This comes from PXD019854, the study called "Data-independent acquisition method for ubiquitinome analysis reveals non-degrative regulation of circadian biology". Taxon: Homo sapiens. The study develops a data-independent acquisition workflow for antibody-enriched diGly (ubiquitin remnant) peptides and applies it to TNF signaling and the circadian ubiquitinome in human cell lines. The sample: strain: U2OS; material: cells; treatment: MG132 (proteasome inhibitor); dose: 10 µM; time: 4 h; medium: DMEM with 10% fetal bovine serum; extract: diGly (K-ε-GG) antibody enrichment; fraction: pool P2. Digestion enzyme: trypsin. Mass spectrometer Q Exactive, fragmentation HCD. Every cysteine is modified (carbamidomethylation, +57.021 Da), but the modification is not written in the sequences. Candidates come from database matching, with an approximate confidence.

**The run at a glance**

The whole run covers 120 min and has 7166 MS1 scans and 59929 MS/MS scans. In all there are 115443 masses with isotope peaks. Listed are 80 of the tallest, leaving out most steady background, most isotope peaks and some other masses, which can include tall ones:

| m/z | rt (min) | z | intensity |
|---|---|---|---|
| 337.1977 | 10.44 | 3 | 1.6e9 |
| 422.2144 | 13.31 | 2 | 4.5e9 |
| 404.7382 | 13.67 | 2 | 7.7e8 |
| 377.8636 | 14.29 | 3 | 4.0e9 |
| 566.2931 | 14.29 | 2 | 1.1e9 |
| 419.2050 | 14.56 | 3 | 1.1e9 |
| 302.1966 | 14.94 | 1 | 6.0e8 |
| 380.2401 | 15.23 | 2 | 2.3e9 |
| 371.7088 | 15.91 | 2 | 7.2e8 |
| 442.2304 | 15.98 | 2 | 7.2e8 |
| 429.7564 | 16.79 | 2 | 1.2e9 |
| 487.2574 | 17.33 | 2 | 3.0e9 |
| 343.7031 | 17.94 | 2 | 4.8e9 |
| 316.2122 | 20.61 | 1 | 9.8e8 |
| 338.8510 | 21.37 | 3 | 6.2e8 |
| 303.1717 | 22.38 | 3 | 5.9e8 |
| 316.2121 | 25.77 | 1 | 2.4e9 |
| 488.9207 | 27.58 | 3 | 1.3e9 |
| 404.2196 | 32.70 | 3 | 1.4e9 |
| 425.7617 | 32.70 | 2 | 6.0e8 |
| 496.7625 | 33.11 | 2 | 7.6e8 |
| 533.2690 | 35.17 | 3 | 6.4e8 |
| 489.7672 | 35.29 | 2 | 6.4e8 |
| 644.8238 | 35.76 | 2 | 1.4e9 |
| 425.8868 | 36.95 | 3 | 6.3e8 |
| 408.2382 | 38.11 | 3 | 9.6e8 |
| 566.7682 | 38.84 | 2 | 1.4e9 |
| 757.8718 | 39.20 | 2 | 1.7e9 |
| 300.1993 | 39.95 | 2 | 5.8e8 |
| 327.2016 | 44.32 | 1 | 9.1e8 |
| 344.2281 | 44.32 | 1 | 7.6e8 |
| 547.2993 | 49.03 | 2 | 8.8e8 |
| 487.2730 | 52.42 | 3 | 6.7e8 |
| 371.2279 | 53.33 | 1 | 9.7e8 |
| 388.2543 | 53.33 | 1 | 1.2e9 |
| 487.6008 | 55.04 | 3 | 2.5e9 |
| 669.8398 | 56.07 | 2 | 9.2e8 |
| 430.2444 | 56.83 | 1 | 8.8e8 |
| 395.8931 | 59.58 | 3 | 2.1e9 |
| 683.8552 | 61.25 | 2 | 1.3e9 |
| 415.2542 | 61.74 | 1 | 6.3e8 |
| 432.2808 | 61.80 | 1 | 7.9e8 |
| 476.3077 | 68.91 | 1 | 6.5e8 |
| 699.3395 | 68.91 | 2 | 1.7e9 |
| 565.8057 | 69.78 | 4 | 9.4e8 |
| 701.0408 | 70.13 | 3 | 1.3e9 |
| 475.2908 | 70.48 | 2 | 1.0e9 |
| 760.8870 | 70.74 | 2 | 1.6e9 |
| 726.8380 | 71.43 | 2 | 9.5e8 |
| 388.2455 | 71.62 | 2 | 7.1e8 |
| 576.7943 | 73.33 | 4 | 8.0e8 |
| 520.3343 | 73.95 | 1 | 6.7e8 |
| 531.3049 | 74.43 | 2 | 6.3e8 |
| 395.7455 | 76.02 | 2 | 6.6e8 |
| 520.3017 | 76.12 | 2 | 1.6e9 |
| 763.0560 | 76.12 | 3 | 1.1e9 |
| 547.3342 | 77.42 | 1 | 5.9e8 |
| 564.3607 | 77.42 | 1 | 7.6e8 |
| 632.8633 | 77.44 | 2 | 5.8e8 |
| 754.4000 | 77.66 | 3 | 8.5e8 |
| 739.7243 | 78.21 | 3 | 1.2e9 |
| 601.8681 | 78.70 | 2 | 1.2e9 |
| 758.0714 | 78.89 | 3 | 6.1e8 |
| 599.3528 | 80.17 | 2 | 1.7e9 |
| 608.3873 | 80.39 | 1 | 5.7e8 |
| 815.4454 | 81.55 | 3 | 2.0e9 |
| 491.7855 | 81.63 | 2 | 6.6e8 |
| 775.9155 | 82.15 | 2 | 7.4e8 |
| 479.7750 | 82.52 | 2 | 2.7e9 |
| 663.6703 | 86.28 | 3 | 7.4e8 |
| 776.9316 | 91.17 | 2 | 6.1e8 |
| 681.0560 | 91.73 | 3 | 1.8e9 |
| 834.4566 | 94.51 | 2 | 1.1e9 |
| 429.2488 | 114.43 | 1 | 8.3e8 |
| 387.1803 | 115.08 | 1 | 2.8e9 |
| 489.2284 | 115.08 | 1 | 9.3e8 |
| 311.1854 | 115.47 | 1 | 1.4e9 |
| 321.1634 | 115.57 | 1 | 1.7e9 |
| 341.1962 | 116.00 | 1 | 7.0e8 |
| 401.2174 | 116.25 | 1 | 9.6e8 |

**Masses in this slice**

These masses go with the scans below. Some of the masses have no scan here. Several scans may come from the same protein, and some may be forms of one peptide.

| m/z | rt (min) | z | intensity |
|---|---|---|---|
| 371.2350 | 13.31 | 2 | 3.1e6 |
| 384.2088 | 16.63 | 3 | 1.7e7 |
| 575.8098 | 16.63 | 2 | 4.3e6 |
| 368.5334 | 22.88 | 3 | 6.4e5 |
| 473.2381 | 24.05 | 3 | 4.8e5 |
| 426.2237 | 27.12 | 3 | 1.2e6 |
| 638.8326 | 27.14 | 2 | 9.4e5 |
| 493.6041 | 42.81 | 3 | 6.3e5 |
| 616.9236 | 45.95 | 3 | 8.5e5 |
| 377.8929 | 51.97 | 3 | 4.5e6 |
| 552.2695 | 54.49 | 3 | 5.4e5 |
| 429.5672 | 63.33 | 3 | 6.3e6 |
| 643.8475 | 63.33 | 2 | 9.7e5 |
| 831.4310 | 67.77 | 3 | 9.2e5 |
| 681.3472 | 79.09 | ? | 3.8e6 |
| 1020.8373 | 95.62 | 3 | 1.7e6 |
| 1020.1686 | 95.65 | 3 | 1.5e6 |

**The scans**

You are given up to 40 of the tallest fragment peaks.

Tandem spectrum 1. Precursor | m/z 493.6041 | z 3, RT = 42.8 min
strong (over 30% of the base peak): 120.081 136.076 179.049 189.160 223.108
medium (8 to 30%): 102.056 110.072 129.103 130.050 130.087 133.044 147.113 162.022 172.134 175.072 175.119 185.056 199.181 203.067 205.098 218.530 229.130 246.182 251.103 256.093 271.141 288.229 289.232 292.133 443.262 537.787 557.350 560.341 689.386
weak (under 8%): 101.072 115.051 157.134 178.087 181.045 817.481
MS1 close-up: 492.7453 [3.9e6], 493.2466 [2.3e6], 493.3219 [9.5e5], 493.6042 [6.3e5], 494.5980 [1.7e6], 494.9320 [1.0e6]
Best hit: AK[GG]AYELEQSVVK, likely, 65%; or anything else, unlikely, 35%
Peak identities:
136.076	imm(Y)
129.103	y1-H2O
130.087	y1-NH3
102.056	imm(E)
560.341	y5
147.113	y1
246.182	y2
689.386	y6
101.072	imm(Q)

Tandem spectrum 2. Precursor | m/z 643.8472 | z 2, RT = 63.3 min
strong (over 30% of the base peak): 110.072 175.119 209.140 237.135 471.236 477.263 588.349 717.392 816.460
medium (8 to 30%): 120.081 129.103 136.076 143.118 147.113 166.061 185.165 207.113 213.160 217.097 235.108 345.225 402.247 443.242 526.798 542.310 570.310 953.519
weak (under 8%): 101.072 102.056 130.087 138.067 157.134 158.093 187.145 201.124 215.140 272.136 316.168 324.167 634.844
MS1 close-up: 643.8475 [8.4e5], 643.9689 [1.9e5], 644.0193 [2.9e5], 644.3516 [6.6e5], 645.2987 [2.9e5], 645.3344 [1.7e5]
Best hit: FSVHVESVLNR, confident, 99%
Peak identities:
110.072	imm(H)
477.263	y8++
717.392	y6
816.460	y7
237.135	int. VH
175.119	y1
588.349	y5
471.236	b4
209.140	int. VH-CO
953.519	y8
120.081	imm(F)
443.242	a4
570.310	b5
235.108	b2
207.113	a2
185.165	int. VL-CO
213.160	int. VL
542.310	a5
526.798	y9++
217.097	b2-H2O
402.247	y3
102.056	imm(E)
634.844	parent-H2O++
272.136	y2-NH3
324.167	int. SVH
316.168	b3-H2O
158.093	y1-NH3

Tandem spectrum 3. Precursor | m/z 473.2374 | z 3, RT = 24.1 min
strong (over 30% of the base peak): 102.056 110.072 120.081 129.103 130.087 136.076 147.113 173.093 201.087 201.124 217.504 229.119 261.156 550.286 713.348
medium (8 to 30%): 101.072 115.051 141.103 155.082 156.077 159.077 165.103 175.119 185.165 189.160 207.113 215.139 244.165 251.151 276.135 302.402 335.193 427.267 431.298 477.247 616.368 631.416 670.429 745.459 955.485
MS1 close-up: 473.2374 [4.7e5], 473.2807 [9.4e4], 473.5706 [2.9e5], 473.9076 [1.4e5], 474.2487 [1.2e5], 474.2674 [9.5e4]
Best hit: VESFK[GG]YSQSTK, confident, 99%
Peak identities:
129.103	y1-H2O
120.081	imm(F)
201.124	a2
147.113	y1
713.348	y6
130.087	y1-NH3
102.056	imm(E)
136.076	imm(Y)
229.119	b2
550.286	y5
335.193	y3
477.247	int. SFK[GG]
101.072	imm(Q)
955.485	y7

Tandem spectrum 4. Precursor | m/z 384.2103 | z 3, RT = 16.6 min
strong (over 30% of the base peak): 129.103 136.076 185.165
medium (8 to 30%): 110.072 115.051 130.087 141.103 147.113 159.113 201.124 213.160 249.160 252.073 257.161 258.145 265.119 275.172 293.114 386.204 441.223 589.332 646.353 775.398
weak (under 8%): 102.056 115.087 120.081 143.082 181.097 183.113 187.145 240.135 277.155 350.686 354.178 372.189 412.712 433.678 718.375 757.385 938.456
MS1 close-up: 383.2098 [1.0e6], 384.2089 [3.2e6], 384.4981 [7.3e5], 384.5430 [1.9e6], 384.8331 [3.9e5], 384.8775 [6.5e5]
Best hit: VLYEK[GG]EQK, confident, 99%
Peak identities:
136.076	imm(Y)
185.165	a2
129.103	y1-H2O
265.119	int. YE-CO
249.160	int. LY-CO
646.353	y4
147.113	y1
258.145	y2-NH3
213.160	b2
130.087	y1-NH3
775.398	y5
275.172	y2
293.114	int. YE
386.204	y3-H2O
257.161	y2-H2O
277.155	int. LY
372.189	int. EK[GG]
354.178	int. EK[GG]-H2O
757.385	y5-H2O
102.056	imm(E)
938.456	y6

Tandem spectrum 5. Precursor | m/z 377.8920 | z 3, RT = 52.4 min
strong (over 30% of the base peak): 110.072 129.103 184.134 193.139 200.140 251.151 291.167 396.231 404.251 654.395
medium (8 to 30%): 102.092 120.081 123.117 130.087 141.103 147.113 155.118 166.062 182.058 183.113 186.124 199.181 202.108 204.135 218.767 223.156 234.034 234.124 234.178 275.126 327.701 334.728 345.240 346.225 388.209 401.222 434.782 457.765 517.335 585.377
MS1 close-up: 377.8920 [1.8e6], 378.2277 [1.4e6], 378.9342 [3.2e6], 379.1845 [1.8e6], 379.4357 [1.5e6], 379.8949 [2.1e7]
Best hit: NLLHHILSGK, confident, 99%
Peak identities:
110.072	imm(H)
200.140	a2
251.151	int. LH
129.103	y1-H2O
396.231	y7++
654.395	y6
291.167	y3
404.251	y4
204.135	y2
223.156	int. LH-CO
147.113	y1
130.087	y1-NH3
517.335	y5
327.701	y6++
186.124	y2-H2O
275.126	int. HH
388.209	int. LHH

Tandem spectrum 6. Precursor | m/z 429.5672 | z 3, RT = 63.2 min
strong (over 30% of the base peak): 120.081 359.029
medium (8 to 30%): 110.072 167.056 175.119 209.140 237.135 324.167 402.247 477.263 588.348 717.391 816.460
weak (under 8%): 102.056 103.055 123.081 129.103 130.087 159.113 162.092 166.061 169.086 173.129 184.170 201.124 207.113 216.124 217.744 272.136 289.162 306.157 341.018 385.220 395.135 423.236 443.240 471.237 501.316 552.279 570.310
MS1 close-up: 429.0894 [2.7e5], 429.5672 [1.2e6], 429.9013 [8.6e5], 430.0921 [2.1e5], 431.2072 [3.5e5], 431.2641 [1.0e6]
Same neutral mass as scan 2, in a different charge state and at about the same time. Recurring here: scan 2's b4, b5, y1, y3, y5, y6, y7 and y8++.
Best hit: FSVHVESVLNR, confident, 99%
Peak identities:
120.081	imm(F)
110.072	imm(H)
717.391	y6
477.263	y8++
402.247	y3
237.135	int. VH
816.460	y7
324.167	int. SVH
588.348	y5
175.119	y1
209.140	int. VH-CO
289.162	y2
207.113	a2
306.157	int. SVH-H2O
272.136	y2-NH3
570.310	b5
471.237	b4
501.316	y4
423.236	int. SVHV
385.220	y3-NH3
443.240	a4
102.056	imm(E)

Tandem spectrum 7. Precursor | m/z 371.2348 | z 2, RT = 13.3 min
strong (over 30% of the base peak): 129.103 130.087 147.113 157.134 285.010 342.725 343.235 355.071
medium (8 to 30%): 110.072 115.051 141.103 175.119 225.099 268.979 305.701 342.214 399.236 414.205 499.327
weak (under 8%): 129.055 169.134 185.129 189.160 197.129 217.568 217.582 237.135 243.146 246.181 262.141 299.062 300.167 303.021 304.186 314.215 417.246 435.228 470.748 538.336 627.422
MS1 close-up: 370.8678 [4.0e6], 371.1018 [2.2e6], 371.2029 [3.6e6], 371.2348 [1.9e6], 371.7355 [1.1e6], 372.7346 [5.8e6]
Best hit: KPAAAGVK, unlikely, 35%; or anything else, likely, 65%
Peak identities:
147.113	y1
129.103	y1-H2O
130.087	y1-NH3
246.181	y2

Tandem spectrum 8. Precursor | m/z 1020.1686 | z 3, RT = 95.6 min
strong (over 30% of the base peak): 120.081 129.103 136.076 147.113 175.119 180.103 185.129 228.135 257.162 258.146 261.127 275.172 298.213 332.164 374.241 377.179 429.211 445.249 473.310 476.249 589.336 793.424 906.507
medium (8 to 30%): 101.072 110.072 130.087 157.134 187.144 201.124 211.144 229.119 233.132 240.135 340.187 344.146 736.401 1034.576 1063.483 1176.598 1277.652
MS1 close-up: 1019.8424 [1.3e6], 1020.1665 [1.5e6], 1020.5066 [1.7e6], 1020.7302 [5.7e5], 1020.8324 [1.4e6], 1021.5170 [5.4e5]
Best hit: DAK[GG]PLEVYSVDFM[Oxidation]VDNAQLGFLVSDR, probable, 90%
Peak identities:
120.081	imm(F)
429.211	b3
377.179	y3
793.424	y7
175.119	y1
476.249	y4
136.076	imm(Y)
589.336	y5
906.507	y8
340.187	int. PLE
736.401	y6
101.072	imm(Q)

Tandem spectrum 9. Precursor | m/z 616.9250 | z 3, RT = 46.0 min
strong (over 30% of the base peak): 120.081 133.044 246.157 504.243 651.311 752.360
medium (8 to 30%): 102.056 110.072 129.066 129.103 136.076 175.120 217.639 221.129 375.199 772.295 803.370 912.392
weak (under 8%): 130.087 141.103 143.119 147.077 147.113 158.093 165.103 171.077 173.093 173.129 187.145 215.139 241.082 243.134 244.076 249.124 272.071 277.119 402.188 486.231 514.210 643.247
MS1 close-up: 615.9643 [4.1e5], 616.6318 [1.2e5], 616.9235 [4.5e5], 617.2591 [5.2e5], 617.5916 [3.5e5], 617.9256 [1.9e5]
Best hit: ECK[GG]EEFCTFEEAR, confident, 99%
Peak identities:
120.081	imm(F)
752.360	y6
504.243	y4
651.311	y5
133.044	imm(C(cam))
246.157	y2
102.056	a1
175.120	y1
375.199	y3
912.392	y7
772.295	b5-H2O
221.129	int. TF-CO
272.071	b2-H2O
643.247	b4-H2O
158.093	y1-NH3
249.124	int. TF
277.119	int. EF
486.231	y4-H2O
514.210	b3-H2O

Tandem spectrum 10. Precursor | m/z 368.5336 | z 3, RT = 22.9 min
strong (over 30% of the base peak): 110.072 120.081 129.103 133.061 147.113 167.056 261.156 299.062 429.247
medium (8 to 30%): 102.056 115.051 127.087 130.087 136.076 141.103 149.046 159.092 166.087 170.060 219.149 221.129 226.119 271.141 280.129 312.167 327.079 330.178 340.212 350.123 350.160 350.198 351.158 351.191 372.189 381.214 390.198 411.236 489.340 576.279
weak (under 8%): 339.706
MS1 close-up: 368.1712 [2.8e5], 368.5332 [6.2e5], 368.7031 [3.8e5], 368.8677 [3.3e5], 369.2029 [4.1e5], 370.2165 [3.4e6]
Best hit: K[GG]SVVWENK, confident, 99%
Peak identities:
129.103	y1-H2O
147.113	y1
261.156	y2
429.247	b3
576.279	y4
130.087	y1-NH3
372.189	y3-H2O
102.056	imm(E)
159.092	imm(W)
411.236	b3-H2O
280.129	y4-NH3++
312.167	b2-H2O
390.198	y3
330.178	b2

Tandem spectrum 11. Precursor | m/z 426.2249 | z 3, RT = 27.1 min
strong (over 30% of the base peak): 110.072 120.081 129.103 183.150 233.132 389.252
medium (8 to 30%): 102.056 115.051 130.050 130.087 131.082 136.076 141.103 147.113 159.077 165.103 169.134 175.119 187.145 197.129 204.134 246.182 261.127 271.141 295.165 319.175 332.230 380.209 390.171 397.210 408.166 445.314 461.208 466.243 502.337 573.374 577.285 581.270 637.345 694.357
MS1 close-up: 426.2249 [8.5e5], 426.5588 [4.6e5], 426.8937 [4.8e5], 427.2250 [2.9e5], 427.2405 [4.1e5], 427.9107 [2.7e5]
Best hit: M[Oxidation]LEAENALK[GG]K, confident, 99%
Peak identities:
129.103	y1-H2O
233.132	a2
389.252	y2
102.056	imm(E)
147.113	y1
130.087	y1-NH3
261.127	b2
502.337	y3
390.171	b3
197.129	b2-CH4SO
573.374	y4
461.208	b4
397.210	b4-CH4SO

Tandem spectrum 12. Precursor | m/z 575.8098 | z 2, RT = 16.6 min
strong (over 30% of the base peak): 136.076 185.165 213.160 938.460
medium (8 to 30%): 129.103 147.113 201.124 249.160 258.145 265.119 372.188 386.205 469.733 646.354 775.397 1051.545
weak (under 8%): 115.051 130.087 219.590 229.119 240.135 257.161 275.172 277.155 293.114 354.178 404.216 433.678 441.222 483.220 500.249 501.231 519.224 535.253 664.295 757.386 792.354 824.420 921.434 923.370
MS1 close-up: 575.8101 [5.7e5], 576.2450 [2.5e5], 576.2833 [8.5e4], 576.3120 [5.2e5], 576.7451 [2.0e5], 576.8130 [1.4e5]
Same neutral mass as scan 4, at another charge and at about the same time. Shared peaks include scan 4's b2, y1, y2, y4, y5 and y6.
Best hit: VLYEK[GG]EQK, confident, 99%
Peak identities:
185.165	a2
938.460	y6
136.076	imm(Y)
213.160	b2
646.354	y4
775.397	y5
129.103	y1-H2O
147.113	y1
249.160	int. LY-CO
265.119	int. YE-CO
372.188	int. EK[GG]
386.205	y3-H2O
258.145	y2-NH3
469.733	y6++
1051.545	y7
275.172	y2
535.253	int. YEK[GG]
757.386	y5-H2O
293.114	int. YE
130.087	y1-NH3
257.161	y2-H2O
664.295	int. YEK[GG]E
500.249	int. K[GG]EQ
404.216	y3
354.178	int. EK[GG]-H2O
921.434	y6-NH3
501.231	int. EK[GG]E
483.220	int. EK[GG]E-H2O
277.155	int. LY

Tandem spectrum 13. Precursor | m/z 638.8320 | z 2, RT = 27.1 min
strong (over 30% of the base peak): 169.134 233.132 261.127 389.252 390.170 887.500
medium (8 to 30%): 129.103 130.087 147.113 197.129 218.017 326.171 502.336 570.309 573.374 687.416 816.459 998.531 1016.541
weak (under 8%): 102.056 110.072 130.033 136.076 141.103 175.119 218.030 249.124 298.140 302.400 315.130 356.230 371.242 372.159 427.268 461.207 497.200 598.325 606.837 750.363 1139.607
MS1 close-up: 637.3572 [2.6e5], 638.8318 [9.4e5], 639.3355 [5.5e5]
The same neutral mass as scan 11, in a different charge state and at about the same time. The peaks in common include scan 11's b2, b3, b4, y1, y2, y3 and y4.
Best hit: M[Oxidation]LEAENALK[GG]K, confident, 99%
Peak identities:
233.132	a2
261.127	b2
390.170	b3
389.252	y2
887.500	y7
1016.541	y8
147.113	y1
197.129	b2-CH4SO
326.171	b3-CH4SO
816.459	y6
687.416	y5
129.103	y1-H2O
502.336	y3
130.087	y1-NH3
998.531	y8-H2O
573.374	y4
606.837	parent-CH4SO++
371.242	y2-H2O
102.056	imm(E)
461.207	b4
356.230	int. LK[GG]
315.130	int. AEN
372.159	b3-H2O
427.268	int. ALK[GG]

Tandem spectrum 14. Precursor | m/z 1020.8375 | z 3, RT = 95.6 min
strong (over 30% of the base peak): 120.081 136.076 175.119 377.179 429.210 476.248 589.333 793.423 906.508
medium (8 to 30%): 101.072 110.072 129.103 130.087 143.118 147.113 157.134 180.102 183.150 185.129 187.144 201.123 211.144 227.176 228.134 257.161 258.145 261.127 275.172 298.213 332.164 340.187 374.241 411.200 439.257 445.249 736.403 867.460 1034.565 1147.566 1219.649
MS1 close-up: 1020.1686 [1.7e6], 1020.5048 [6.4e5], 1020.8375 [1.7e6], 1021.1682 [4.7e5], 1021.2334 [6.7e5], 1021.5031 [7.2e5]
Best hit: DAK[GG]PLEVYSVDFM[Oxidation]VDNAQLGFLVSDR at M+2, probable, 90%
Peak identities:
429.210	b3
793.423	y7
377.179	y3
175.119	y1
120.081	imm(F)
906.508	y8
476.248	y4
589.333	y5
136.076	imm(Y)
340.187	int. PLE
1034.565	y9
411.200	b3-H2O
439.257	int. PLEV
211.144	int. PL
183.150	int. PL-CO
445.249	y8-NH3++
736.403	y6
1219.649	y11
101.072	imm(Q)
867.460	b7

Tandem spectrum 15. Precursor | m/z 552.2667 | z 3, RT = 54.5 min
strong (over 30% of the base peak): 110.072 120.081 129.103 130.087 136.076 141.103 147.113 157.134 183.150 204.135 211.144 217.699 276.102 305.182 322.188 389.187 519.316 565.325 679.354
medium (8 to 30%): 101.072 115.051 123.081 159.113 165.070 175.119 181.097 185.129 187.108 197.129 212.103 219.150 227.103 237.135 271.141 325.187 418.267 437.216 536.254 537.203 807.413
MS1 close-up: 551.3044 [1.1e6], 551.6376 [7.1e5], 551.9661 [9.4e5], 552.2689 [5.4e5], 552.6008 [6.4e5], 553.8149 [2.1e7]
Best hit: M[Oxidation]PEYPTLQK[GG]DFR, confident, 99%
Peak identities:
322.188	y2
120.081	imm(F)
136.076	imm(Y)
679.354	y4
807.413	y5
175.119	y1
101.072	imm(Q)
437.216	y3
181.097	b2-CH4SO
537.203	b4

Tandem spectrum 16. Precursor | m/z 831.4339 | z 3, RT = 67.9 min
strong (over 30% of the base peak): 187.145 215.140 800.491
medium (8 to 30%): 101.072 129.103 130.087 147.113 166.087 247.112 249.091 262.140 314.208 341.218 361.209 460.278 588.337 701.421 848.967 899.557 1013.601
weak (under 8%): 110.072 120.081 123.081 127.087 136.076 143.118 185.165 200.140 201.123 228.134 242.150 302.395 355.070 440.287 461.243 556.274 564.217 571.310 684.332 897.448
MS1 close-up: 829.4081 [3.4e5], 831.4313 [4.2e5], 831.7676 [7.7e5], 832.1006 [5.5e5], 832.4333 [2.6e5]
Best hit: TLVM[Oxidation]TSM[Oxidation]PSEK[GG]QNVVIQVVDK, confident, 99%
Peak identities:
187.145	a2
215.140	b2
800.491	y7
262.140	y2
361.209	y3
701.421	y6
460.278	y4
147.113	y1
848.967	y14++
314.208	b3
588.337	y5
247.112	int. VM[Oxidation]
899.557	y8
341.218	int. VIQ
1013.601	y9
129.103	y1-H2O
249.091	int. M[Oxidation]T
101.072	imm(Q)
130.087	y1-NH3
461.243	b4
556.274	int. PSEK[GG]
684.332	int. PSEK[GG]Q
440.287	int. VVIQ
242.150	int. IQ
571.310	y5-NH3
200.140	int. QV-CO
228.134	int. QV

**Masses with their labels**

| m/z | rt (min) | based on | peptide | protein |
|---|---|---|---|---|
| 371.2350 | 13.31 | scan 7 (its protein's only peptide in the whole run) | KPAAAGVK (only a guess) | H1-5, if the peptide is right (rests on one peptide) |
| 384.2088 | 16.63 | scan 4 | VLYEK[GG]EQK | CPSF1 |
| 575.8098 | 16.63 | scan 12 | VLYEK[GG]EQK | CPSF1 |
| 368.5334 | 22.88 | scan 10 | K[GG]SVVWENK | CPSF1 |
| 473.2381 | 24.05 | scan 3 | VESFK[GG]YSQSTK | PHKA1 |
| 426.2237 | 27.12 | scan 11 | M[Oxidation]LEAENALK[GG]K | ARHGAP29 |
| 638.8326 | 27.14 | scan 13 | M[Oxidation]LEAENALK[GG]K | ARHGAP29 |
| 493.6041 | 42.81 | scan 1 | AK[GG]AYELEQSVVK (uncertain) | PHKA1, if the peptide is right |
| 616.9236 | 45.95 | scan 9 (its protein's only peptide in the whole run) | ECK[GG]EEFCTFEEAR | PRRG1 (rests on one peptide) |
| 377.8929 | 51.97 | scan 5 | NLLHHILSGK | PHKA1 (or a close relative) |
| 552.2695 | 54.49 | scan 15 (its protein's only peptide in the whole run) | M[Oxidation]PEYPTLQK[GG]DFR | CDK19 (rests on one peptide) |
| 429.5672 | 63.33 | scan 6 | FSVHVESVLNR | PHKA1 |
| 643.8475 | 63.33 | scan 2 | FSVHVESVLNR | PHKA1 |
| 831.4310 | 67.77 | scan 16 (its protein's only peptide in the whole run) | TLVM[Oxidation]TSM[Oxidation]PSEK[GG]QNVVIQVVDK | MCPH1 (rests on one peptide) |
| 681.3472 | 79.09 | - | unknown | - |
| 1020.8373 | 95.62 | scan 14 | DAK[GG]PLEVYSVDFM[Oxidation]VDNAQLGFLVSDR at M+2 | CPSF1 |
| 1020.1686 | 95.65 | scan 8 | DAK[GG]PLEVYSVDFM[Oxidation]VDNAQLGFLVSDR | CPSF1 |

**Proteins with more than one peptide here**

- Scans 2, 3, 5 and 6: 3 peptides of Phosphorylase b kinase regulatory subunit alpha, skeletal muscle isoform (PHKA1, P46020). These scans cover residues 99-109, 956-965 and 1107-1117 of its 1223 residues. 1 of the peptides could also come from a close relative. Scan 1 may belong here too.
- Scans 4, 8, 10, 12 and 14: 3 peptides of Cleavage and polyadenylation specificity factor subunit 1 (CPSF1, Q10570). These scans cover residues 1162-1169, 1249-1274 and 1326-1333 of its 1443 residues.